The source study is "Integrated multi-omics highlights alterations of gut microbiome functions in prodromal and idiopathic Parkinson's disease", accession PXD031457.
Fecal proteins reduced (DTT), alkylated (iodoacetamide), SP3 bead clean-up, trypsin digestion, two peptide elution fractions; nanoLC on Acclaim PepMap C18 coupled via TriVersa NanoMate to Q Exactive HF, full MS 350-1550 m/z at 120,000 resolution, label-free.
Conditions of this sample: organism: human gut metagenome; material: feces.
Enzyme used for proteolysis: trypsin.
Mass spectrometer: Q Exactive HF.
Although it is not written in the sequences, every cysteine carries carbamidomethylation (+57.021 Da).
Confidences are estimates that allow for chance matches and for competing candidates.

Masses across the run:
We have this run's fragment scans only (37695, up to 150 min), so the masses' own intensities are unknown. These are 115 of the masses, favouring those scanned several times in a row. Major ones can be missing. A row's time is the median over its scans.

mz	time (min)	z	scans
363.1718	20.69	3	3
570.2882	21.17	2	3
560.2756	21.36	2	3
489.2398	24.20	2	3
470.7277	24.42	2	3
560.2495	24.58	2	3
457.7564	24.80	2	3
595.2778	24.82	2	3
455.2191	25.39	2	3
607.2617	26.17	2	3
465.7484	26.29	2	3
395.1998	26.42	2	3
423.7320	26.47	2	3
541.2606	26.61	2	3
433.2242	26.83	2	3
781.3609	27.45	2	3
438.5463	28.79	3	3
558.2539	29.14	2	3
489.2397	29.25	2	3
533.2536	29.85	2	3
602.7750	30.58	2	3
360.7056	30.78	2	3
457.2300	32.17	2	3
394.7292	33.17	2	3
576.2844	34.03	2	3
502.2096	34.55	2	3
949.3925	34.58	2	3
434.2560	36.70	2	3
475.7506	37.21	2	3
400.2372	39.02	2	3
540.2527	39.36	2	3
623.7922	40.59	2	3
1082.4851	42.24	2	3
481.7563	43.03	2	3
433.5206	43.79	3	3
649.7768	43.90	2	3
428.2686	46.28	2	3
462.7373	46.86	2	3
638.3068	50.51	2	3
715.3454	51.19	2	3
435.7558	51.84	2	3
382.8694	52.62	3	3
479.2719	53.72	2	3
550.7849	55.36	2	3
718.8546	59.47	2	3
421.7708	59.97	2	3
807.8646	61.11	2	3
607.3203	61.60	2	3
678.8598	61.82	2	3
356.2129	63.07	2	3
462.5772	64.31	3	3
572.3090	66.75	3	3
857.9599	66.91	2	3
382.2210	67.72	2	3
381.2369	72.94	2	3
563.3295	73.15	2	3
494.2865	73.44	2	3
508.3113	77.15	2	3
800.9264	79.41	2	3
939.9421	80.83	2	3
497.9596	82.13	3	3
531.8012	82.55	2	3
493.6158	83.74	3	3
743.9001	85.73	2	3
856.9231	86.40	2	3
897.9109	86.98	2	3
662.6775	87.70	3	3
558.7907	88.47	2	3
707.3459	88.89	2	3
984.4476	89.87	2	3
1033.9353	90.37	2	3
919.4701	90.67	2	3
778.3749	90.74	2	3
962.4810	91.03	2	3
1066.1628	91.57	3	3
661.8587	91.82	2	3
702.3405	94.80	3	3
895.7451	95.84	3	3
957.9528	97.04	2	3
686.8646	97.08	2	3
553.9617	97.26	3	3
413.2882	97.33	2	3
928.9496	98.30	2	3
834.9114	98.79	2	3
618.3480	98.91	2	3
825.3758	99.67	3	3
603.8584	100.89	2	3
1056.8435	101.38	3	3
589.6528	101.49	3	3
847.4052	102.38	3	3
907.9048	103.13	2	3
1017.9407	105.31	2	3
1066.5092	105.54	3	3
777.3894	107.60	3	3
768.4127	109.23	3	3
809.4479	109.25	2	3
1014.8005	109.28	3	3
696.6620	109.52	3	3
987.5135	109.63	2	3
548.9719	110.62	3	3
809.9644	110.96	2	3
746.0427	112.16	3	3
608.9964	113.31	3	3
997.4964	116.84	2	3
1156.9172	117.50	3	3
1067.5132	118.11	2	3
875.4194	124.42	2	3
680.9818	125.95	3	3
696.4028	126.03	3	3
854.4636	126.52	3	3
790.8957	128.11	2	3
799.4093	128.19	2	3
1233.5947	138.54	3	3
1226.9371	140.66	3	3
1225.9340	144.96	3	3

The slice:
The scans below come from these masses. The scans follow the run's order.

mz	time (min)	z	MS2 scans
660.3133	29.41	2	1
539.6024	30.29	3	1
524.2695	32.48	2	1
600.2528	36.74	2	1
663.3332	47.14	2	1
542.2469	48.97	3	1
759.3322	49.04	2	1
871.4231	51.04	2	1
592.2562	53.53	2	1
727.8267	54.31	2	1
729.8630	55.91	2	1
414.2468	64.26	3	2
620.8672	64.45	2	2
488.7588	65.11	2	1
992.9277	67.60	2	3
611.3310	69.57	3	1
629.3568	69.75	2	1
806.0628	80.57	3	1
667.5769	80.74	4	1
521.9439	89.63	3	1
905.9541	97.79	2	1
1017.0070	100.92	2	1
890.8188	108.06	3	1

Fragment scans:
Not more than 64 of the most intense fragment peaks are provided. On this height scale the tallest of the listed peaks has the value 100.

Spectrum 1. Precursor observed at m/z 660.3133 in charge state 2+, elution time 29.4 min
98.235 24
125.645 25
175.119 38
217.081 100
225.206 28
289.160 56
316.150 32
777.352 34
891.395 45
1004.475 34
Identified fragments: b2 at 217.081 | y2 at 289.160 | y8 at 891.395 | y1 at 175.119 | y9 at 1004.475 | y7 at 777.352 | b3 at 316.150
Best candidate: TDVLNNTSADNR 0.99

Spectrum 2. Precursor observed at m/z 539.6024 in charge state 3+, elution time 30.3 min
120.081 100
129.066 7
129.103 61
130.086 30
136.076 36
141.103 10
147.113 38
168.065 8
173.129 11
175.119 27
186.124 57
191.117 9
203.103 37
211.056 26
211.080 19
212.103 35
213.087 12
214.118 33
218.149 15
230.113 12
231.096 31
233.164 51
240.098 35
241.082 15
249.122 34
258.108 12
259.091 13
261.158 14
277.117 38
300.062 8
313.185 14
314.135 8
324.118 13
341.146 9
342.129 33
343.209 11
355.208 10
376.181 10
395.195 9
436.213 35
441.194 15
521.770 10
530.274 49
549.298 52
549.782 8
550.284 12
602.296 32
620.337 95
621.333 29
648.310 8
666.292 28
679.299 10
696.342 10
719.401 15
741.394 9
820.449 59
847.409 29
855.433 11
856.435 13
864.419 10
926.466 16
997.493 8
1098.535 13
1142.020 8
Identified fragments: immonium F at 120.081 | y1-H2O at 129.103 | a2 at 233.164 | y1 at 147.113 | y1-NH3 at 130.086 | y8 at 926.466 | y2 at 218.149 | b2 at 261.158 | y10 at 1098.535 | y7 at 855.433 | y3 at 355.208 | y6 at 741.394 | y10²⁺ at 549.782 | y9 at 997.493
Best candidate: IFEETAANEKEHAK 0.98

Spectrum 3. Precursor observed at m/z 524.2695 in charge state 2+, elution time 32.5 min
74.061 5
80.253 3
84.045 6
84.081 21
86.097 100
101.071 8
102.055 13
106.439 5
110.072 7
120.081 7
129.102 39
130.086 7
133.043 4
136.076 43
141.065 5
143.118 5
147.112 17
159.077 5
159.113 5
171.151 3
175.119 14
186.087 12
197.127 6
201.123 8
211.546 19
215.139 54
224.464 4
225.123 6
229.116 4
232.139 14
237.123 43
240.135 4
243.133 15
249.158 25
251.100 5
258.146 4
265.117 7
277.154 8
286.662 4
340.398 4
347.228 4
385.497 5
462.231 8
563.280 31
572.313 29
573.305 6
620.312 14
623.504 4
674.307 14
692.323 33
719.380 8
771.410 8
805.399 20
Identified fragments: immonium L/I at 86.097 | a2 at 215.139 | y6 at 692.323 | y5 at 563.280 | y7 at 805.399 | b2 at 243.133 | y1 at 175.119 | y2 at 232.139 | y6-H2O at 674.307 | a1 at 102.055 | y4 at 462.231 | immonium E-H2O at 84.045 | b2-H2O at 225.123 | immonium T at 74.061
Best candidate: EIIETTEGR 0.95

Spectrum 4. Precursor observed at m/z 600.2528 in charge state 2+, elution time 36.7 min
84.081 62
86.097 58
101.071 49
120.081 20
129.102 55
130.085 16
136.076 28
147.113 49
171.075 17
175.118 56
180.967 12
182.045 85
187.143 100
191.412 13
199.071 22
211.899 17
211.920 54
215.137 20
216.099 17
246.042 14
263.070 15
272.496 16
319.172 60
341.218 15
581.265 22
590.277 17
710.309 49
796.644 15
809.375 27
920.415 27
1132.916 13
Identified fragments: y3 at 319.172 | y1 at 175.118 | immonium Q at 101.071 | y6 at 710.309 | y7 at 809.375 | y8-NH3 at 920.415 | b2-CH4SO at 199.071 | y5 at 581.265 | immonium F at 120.081 | b2 at 263.070
Best candidate: DM(ox)QVEFDGSR 0.99

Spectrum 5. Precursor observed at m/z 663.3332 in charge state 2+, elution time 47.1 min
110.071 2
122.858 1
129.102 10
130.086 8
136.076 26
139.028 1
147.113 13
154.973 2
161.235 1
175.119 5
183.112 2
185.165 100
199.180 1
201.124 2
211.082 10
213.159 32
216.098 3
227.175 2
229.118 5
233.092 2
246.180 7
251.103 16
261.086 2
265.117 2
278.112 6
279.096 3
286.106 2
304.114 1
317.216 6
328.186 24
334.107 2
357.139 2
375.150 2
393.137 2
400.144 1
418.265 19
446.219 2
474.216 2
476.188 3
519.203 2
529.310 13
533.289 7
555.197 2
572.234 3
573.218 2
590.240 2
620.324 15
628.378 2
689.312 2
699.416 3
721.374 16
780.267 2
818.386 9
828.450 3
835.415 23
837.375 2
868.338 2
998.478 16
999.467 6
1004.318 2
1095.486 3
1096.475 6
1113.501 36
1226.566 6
Identified fragments: a2 at 185.165 | y10 at 1113.501 | b2 at 213.159 | immonium Y at 136.076 | b3 at 328.186 | y8 at 835.415 | y4 at 418.265 | y9 at 998.478 | y7 at 721.374 | internal DY-CO at 251.103 | y6 at 620.324 | y1 at 147.113 | y1-H2O at 129.102 | y8-NH3 at 818.386 | y1-NH3 at 130.086 | y2 at 246.180 | y5 at 533.289 | y3 at 317.216 | y10-NH3 at 1096.475 | internal YN at 278.112 | internal LD at 229.118 | internal NT at 216.098 | internal DY at 279.096 | y10-H2O at 1095.486 | internal LD-CO at 201.124 | internal DYN at 393.137 | internal SDTA at 375.150 | b6-NH3 at 689.312 | internal TSD at 304.114
Best candidate: VLDYNTSDTAVK 0.99

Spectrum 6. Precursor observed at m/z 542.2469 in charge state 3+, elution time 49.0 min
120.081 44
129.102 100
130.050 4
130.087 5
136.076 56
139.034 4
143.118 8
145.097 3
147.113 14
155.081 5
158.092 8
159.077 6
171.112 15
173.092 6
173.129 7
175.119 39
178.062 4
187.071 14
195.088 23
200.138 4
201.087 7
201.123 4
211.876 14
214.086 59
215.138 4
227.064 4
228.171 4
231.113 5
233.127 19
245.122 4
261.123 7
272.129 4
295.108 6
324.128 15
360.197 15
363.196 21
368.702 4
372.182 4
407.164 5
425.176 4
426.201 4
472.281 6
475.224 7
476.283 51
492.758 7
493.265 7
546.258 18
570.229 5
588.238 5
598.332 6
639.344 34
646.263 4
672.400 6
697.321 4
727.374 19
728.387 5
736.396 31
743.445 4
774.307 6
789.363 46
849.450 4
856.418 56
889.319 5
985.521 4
Identified fragments: immonium Y at 136.076 | y4 at 476.283 | y1 at 175.119 | y5 at 639.344 | y6 at 736.396 | b2 at 195.088 | y3 at 363.196 | b3 at 324.128 | y1-NH3 at 158.092 | b7 at 774.307 | b5 at 588.238 | b5-H2O at 570.229 | b8 at 889.319 | b4-H2O at 407.164 | b4 at 425.176 | y6²⁺ at 368.702 | y2-NH3 at 245.122
Best candidate: GHETYGEDPYLTSR 0.99

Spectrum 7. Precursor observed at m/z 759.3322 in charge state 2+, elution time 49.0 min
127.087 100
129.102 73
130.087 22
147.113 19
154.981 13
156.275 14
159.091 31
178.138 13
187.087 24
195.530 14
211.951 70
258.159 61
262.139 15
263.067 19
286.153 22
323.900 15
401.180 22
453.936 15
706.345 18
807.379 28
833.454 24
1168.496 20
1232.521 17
Identified fragments: y1-H2O at 129.102 | a2 at 258.159 | immonium W at 159.091 | y8 at 807.379 | y1-NH3 at 130.087 | b3 at 401.180 | b2 at 286.153 | y1 at 147.113 | y7 at 706.345 | y11 at 1232.521 | y2 at 262.139
Best candidate: VWDM(ox)YTNTSAADK 0.99

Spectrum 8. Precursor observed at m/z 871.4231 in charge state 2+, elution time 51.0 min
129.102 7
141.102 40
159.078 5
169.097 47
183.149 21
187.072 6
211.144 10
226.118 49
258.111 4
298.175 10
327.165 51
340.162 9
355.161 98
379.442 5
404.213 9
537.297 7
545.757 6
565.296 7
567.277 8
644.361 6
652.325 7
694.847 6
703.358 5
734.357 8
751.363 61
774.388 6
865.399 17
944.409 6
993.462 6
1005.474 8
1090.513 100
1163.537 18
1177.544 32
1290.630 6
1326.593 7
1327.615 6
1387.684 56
Identified fragments: y11 at 1090.513 | b4 at 355.161 | y7 at 751.363 | y14 at 1387.684 | a4 at 327.165 | b3 at 226.118 | b2 at 169.097 | a2 at 141.102 | y12 at 1177.544 | internal PL-CO at 183.149 | y8 at 865.399 | internal PL at 211.144 | internal PLS at 298.175 | internal PGAN at 340.162 | y4 at 404.213 | y5 at 567.277 | y1-H2O at 129.102 | b7 at 652.325 | b6 at 565.296 | y10 at 993.462 | y11²⁺ at 545.757 | y13 at 1290.630 | internal GE at 187.072 | internal GE-CO at 159.078
Best candidate: PAGEPLSPGANPSYGAEK 0.99

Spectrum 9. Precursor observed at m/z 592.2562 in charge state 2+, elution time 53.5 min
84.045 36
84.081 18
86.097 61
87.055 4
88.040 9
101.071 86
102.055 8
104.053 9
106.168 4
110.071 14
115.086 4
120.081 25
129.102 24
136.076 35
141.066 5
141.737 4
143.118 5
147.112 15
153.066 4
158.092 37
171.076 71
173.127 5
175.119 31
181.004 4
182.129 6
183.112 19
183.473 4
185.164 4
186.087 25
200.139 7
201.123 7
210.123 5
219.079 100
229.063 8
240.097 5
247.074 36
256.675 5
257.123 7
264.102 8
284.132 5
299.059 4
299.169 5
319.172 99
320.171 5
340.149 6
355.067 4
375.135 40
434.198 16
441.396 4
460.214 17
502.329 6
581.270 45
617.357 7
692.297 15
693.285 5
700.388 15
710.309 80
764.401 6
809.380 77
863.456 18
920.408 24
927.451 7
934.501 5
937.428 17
Compared with scan 4, the neutral mass is about 15.99 Da lighter. The peaks in common include that scan's y1, y3, y5, y6 and y7. Moved by the same mass: that scan's b2 to 247.074.
Identified fragments: a2 at 219.079 | y3 at 319.172 | immonium Q at 101.071 | y6 at 710.309 | y7 at 809.380 | y5 at 581.270 | b3 at 375.135 | y1-NH3 at 158.092 | b2 at 247.074 | immonium E-H2O at 84.045 | y1 at 175.119 | immonium F at 120.081 | y8-NH3 at 920.408 | y8 at 937.428 | y8-H2O²⁺ at 460.214 | y4 at 434.198 | y6-H2O at 692.297 | a1 at 88.040 | immonium M at 104.053 | immonium E at 102.055 | b2-H2O at 229.063 | y6-NH3 at 693.285
Best candidate: DMQVEFDGSR 0.99

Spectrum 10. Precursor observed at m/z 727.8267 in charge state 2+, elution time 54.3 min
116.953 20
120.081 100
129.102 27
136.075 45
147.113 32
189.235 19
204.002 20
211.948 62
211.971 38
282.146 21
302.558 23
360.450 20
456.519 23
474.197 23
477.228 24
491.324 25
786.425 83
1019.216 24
Identified fragments: nothing assigned
Best candidate: no peptide assigned

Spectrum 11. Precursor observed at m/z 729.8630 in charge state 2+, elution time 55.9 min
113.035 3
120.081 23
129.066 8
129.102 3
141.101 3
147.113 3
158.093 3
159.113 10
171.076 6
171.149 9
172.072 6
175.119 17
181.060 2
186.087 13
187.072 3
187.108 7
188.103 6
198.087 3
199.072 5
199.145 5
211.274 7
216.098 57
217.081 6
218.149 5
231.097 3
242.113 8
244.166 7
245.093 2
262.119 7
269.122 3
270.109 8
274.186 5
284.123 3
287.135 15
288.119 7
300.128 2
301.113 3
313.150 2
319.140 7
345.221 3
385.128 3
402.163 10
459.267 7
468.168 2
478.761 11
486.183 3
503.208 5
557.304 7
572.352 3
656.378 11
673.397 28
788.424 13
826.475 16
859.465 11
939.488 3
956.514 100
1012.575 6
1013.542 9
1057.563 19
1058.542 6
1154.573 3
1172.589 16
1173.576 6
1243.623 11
Identified fragments: y9 at 956.514 | b2 at 216.098 | y6 at 673.397 | y10 at 1057.563 | y1 at 175.119 | y11 at 1172.589 | b3 at 287.135 | y7 at 788.424 | internal NA at 186.087 | y6-NH3 at 656.378 | y9²⁺ at 478.761 | y8 at 859.465 | y12 at 1243.623 | b4 at 402.163 | b3-NH3 at 270.109 | y4 at 459.267 | internal ADT at 288.119 | a2 at 188.103 | internal DT at 217.081 | b5 at 503.208 | y2 at 274.186 | b2-NH3 at 199.072 | y5 at 572.352 | y1-NH3 at 158.093 | b3-H2O at 269.122 | b5-NH3 at 486.183 | internal PAD at 284.123 | y9-NH3 at 939.488 | internal NAD at 301.113 | internal AD at 187.072 | y3 at 345.221 | b2-H2O at 198.087 | y11-H2O at 1154.573
Best candidate: TNADTPADTLNAVR 0.99

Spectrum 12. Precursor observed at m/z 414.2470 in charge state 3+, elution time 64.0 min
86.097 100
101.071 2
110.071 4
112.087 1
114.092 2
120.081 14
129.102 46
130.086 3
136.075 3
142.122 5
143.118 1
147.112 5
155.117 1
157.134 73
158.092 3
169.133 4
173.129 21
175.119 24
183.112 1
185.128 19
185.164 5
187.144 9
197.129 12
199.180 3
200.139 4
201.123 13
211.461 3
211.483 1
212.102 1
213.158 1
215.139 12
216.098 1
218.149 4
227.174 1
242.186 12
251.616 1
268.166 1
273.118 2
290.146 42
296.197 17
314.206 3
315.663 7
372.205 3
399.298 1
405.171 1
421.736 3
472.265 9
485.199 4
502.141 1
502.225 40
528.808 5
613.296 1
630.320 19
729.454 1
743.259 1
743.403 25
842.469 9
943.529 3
Identified fragments: immonium L/I at 86.097 | a2 at 157.134 | y2 at 290.146 | y4 at 502.225 | y6 at 743.403 | y1 at 175.119 | internal TV-CO at 173.129 | b2 at 185.128 | y5 at 630.320 | internal LTV-H2O at 296.197 | internal TV at 201.123 | internal LK at 242.186 | internal LT-H2O at 197.129 | internal LT at 215.139 | internal LT-CO at 187.144 | y8²⁺ at 472.265 | y7 at 842.469 | y5²⁺ at 315.663 | y9²⁺ at 528.808 | internal VL-CO at 185.164 | y4-NH3 at 485.199 | internal IL-CO at 199.180 | internal LTV at 314.206 | y8 at 943.529 | y6²⁺ at 372.205 | y7²⁺ at 421.736 | y1-NH3 at 158.092 | y2-NH3 at 273.118 | internal VL at 213.158 | y3 at 405.171 | internal TV-H2O at 183.112 | y4²⁺ at 251.616 | y5-NH3 at 613.296 | internal IL at 227.174 | immonium R-NH3 at 112.087
Best candidate: AILTVLKPDDR 0.99

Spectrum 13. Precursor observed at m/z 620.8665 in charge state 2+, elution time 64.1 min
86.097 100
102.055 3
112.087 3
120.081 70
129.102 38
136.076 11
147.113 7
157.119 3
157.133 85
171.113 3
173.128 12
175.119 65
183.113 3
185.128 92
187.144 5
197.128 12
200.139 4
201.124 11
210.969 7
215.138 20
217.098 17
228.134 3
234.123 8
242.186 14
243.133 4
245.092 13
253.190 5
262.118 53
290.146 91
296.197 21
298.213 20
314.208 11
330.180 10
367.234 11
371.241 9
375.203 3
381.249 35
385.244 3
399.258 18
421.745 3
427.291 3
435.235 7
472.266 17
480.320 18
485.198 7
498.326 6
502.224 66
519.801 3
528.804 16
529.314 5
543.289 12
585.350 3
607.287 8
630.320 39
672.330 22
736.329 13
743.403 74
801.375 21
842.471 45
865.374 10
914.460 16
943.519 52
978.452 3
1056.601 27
The same neutral mass as scan 12, in a different charge state and at about the same time. Shared peaks include scan 12's y2, y4, y5, y6, y7, y8, y8²⁺ and y9²⁺.
Identified fragments: immonium L/I at 86.097 | b2 at 185.128 | y2 at 290.146 | a2 at 157.133 | y6 at 743.403 | y4 at 502.224 | y1 at 175.119 | y8 at 943.519 | y7 at 842.471 | y5 at 630.320 | b4-H2O at 381.249 | y9 at 1056.601 | internal LTV-H2O at 296.197 | b3 at 298.213 | internal LT at 215.138 | b4 at 399.258 | b5-H2O at 480.320 | y8²⁺ at 472.266 | y9²⁺ at 528.804 | internal LK at 242.186 | internal TV-CO at 173.128 | internal LT-H2O at 197.128 | internal LTV at 314.208 | internal TV at 201.124 | y4-NH3 at 485.198 | b5 at 498.326 | internal LT-CO at 187.144 | internal TV-H2O at 183.113 | internal ILTV at 427.291 | immonium R-NH3 at 112.087 | y9-H2O²⁺ at 519.801 | y10²⁺ at 585.350
Best candidate: AILTVLKPDDR 0.99
Likely interfering peptide: FNLEEGDIM(ox)R, charge 2, m/z 620.29; its peaks: b2 at 262.118 | b3 at 375.203 | y3 at 435.235 | y5 at 607.287 | y6 at 736.329 | y7 at 865.374 | y8 at 978.452

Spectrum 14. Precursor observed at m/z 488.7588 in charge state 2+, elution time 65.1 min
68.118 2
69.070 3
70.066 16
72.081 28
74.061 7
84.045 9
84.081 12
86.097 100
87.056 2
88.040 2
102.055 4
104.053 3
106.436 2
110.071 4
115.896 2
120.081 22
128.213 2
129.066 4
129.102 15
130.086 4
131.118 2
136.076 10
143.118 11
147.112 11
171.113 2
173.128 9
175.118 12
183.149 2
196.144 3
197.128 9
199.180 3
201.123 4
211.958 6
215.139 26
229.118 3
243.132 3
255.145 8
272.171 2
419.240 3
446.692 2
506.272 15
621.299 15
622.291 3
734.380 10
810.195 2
Identified fragments: immonium L/I at 86.097 | a2 at 215.139 | immonium F at 120.081 | immonium P at 70.066 | y4 at 506.272 | y5 at 621.299 | y1 at 175.118 | y6 at 734.380 | immonium E-H2O at 84.045 | y2-NH3 at 255.145 | internal ID-CO at 201.123 | a1 at 102.055 | internal ID at 229.118 | b2 at 243.132 | y3 at 419.240 | y2 at 272.171 | immonium D at 88.040
Best candidate: EIIDSFPR 0.95

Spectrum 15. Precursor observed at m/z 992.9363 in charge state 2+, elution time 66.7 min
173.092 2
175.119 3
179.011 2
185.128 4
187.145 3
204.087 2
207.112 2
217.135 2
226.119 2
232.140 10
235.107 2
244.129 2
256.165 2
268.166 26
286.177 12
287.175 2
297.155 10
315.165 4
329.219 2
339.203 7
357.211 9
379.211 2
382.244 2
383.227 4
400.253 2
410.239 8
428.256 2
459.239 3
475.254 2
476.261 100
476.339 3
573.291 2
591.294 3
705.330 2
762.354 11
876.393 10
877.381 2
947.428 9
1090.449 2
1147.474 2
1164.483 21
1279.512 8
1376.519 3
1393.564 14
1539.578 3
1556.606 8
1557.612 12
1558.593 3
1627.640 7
Identified fragments: nothing assigned
Best candidate: no reliable match

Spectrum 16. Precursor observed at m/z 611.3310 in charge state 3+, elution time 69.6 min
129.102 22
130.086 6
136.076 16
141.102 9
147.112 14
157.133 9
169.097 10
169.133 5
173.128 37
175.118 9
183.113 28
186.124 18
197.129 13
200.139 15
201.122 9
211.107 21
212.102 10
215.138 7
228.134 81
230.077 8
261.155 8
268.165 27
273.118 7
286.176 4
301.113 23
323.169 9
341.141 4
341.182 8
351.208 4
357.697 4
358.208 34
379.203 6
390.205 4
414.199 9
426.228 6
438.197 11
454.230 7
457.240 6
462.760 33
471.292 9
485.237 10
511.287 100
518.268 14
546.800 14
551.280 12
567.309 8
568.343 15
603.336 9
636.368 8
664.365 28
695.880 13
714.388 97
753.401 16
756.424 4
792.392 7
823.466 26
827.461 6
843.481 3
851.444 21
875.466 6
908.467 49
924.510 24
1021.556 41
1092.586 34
Identified fragments: b10²⁺ at 511.287 | b2 at 228.134 | y8 at 908.467 | b10 at 1021.556 | internal LS-CO at 173.128 | internal AASK at 358.208 | b9²⁺ at 462.760 | internal LS-H2O at 183.113 | b9 at 924.510 | y1-H2O at 129.102 | b2-NH3 at 211.107 | immonium Y at 136.076 | a2 at 200.139 | y1 at 147.112 | internal LS at 201.122 | b8 at 827.461 | y1-NH3 at 130.086 | b7²⁺ at 357.697
Best candidate: NLEAASKLPPTYAELSK 0.30 or other 0.70

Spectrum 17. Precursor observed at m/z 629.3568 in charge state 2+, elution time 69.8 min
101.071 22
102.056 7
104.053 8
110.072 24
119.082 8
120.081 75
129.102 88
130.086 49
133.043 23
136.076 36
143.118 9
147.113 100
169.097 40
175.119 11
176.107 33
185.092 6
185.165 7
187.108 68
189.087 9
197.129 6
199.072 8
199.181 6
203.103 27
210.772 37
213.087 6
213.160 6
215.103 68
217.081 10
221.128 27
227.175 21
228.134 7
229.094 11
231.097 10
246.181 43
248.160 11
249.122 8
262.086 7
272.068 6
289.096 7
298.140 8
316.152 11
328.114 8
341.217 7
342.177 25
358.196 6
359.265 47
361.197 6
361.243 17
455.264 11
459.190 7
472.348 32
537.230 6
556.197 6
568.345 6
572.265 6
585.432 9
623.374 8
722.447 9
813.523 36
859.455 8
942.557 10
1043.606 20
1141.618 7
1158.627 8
Identified fragments: y1 at 147.113 | y1-H2O at 129.102 | a2 at 187.108 | b2 at 215.103 | y1-NH3 at 130.086 | y3 at 359.265 | y2 at 246.181 | y7 at 813.523 | y4 at 472.348 | internal TE-CO at 203.103 | internal NNL at 342.177 | internal LL at 227.175 | y9 at 1043.606 | internal NNLL at 455.264 | b3 at 316.152 | internal NN at 229.094 | internal DT at 217.081 | internal TE at 231.097 | y8 at 942.557 | internal DT-CO at 189.087 | y5 at 585.432 | b3-H2O at 298.140 | internal DT-H2O at 199.072 | y10 at 1158.627 | y10-NH3 at 1141.618 | internal LV-CO at 185.165 | internal NL at 228.134 | immonium E at 102.056 | internal NLL at 341.217 | internal LV at 213.160 | internal LL-CO at 199.181 | internal TE-H2O at 213.087
Best candidate: VDTENNLLLVK 0.99

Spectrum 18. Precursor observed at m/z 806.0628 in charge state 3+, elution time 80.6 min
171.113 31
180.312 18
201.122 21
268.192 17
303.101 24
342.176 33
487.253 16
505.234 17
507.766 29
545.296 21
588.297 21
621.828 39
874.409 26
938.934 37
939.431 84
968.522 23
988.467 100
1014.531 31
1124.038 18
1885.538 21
Identified fragments: y16²⁺ at 988.467 | y10²⁺ at 621.828 | y15²⁺ at 938.934 | b4 at 342.176 | y8 at 1014.531 | b2 at 171.113 | y8²⁺ at 507.766 | y14²⁺ at 874.409
Best candidate: VAGNVVENFEDIDKAPEERER 0.90

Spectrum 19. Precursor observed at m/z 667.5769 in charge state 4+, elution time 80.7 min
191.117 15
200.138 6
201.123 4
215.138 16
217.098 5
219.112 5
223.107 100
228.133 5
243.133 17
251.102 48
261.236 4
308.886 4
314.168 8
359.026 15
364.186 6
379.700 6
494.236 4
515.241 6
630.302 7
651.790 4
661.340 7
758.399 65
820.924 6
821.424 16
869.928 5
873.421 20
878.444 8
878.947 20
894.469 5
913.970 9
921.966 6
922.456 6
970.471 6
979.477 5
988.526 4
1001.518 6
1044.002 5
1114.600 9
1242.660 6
Identified fragments: a2 at 223.107 | y6 at 758.399 | b2 at 251.102 | y7 at 873.421 | internal LE at 243.133 | internal LE-CO at 215.138 | internal AF-CO at 191.117 | y9 at 1114.600 | internal LEA at 314.168 | y15²⁺ at 878.444 | y5 at 661.340 | y6²⁺ at 379.700 | y17-NH3²⁺ at 970.471 | y16²⁺ at 921.966 | y8 at 1001.518 | y10 at 1242.660 | internal NL-CO at 200.138 | b3 at 364.186 | internal PTCR at 515.241 | y14²⁺ at 820.924 | internal AF at 219.112 | y18-NH3²⁺ at 1044.002 | internal NL at 228.133 | y15-NH3²⁺ at 869.928
Best candidate: SYLEAFNSN(deam)GNNLQLKDPTCRPK 0.45 or SYLEAFNSNGN(deam)NLQLKDPTCRPK 0.30 or SYLEAFNSNGNN(deam)LQLKDPTCRPK 0.20
These differ only in where the modification sits.

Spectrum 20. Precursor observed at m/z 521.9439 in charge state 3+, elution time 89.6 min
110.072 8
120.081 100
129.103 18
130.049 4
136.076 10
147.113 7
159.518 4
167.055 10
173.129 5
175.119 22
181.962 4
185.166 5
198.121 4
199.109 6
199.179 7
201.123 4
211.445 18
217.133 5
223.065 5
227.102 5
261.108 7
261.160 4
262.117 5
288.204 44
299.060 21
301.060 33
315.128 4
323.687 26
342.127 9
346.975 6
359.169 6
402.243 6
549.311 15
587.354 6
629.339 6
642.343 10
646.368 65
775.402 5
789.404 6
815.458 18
Identified fragments: immonium F at 120.081 | y5 at 646.368 | y2 at 288.204 | y5²⁺ at 323.687 | y1 at 175.119 | y4 at 549.311 | b6 at 642.343 | internal PFN at 359.169 | b2-NH3 at 199.109 | y5-NH3 at 629.339 | b7 at 789.404 | y3 at 402.243 | internal FN at 262.117 | y6 at 775.402 | internal SL-CO at 173.129 | internal EP at 227.102 | internal SL at 201.123 | b2-H2O at 198.121
Best candidate: KSLPSEFEPFNLR 0.99

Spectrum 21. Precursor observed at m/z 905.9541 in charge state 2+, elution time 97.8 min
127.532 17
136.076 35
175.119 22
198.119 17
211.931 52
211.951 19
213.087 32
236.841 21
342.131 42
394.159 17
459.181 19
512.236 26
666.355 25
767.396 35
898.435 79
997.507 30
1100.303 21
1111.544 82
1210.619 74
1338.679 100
Identified fragments: y13 at 1338.679 | y10 at 1111.544 | y8 at 898.435 | y11 at 1210.619 | b3-H2O at 342.131 | immonium Y at 136.076 | y7 at 767.396 | b2-H2O at 213.087 | y9 at 997.507 | b5-H2O at 512.236 | y6 at 666.355 | y1 at 175.119
Best candidate: ETELGAVNVMTGIYTGR 0.99

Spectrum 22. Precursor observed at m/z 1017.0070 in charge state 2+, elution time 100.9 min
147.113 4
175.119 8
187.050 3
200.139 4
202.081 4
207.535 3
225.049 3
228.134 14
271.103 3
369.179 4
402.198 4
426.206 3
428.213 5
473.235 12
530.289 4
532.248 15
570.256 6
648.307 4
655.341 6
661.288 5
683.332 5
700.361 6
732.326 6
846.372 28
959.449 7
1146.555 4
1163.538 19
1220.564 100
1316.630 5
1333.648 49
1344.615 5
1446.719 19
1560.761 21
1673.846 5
Identified fragments: y11 at 1220.564 | y12 at 1333.648 | y7 at 846.372 | y14 at 1560.761 | y13 at 1446.719 | y10 at 1163.538 | y4 at 532.248 | internal NL at 228.134 | b5 at 473.235 | y1 at 175.119 | y8 at 959.449 | b7 at 700.361 | y6 at 732.326 | b6-NH3 at 570.256 | internal INAE at 428.213 | y15 at 1673.846 | b7-NH3 at 683.332 | y12-NH3 at 1316.630 | y5 at 661.288 | internal SSNL at 402.198 | internal SN at 202.081 | internal NL-CO at 200.139
Best candidate: ASSNLNLLGFGINAEN(deam)NQR 0.40 or ASSNLNLLGFGINAENN(deam)QR 0.30 or ASSNLNLLGFGINAENNQ(deam)R 0.30
These differ only in where the modification sits.

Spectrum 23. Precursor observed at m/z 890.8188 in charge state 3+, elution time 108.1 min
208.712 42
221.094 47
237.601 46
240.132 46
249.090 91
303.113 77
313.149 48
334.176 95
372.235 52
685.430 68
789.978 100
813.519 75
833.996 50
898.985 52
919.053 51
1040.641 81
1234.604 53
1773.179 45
Identified fragments: y15²⁺ at 789.978 | b2 at 249.090 | y10 at 1040.641 | y8 at 813.519 | y7 at 685.430 | internal SPQ at 313.149 | a2 at 221.094
Best candidate: M(ox)TTQDLEGISPQSLINIKPVTAAVK 0.60 or other 0.40

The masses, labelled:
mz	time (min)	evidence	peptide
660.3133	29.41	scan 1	TDVLNNTSADNR
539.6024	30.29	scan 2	IFEETAANEKEHAK
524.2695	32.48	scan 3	EIIETTEGR
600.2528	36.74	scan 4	DM(ox)QVEFDGSR
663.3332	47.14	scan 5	VLDYNTSDTAVK
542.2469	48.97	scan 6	GHETYGEDPYLTSR
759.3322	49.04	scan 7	VWDM(ox)YTNTSAADK
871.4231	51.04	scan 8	PAGEPLSPGANPSYGAEK
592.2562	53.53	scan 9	DMQVEFDGSR
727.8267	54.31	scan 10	not assigned
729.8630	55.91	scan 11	TNADTPADTLNAVR
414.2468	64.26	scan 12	AILTVLKPDDR
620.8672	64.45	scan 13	AILTVLKPDDR
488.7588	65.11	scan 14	EIIDSFPR
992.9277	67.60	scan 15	not assigned
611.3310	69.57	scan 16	NLEAASKLPPTYAELSK (only a guess)
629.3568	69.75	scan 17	VDTENNLLLVK
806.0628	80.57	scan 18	VAGNVVENFEDIDKAPEERER
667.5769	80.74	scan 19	SYLEAFNSN(deam)GNNLQLKDPTCRPK (site uncertain)
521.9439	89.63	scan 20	KSLPSEFEPFNLR
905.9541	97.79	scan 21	ETELGAVNVMTGIYTGR
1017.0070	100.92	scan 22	ASSNLNLLGFGINAEN(deam)NQR (site uncertain)
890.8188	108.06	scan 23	M(ox)TTQDLEGISPQSLINIKPVTAAVK (uncertain)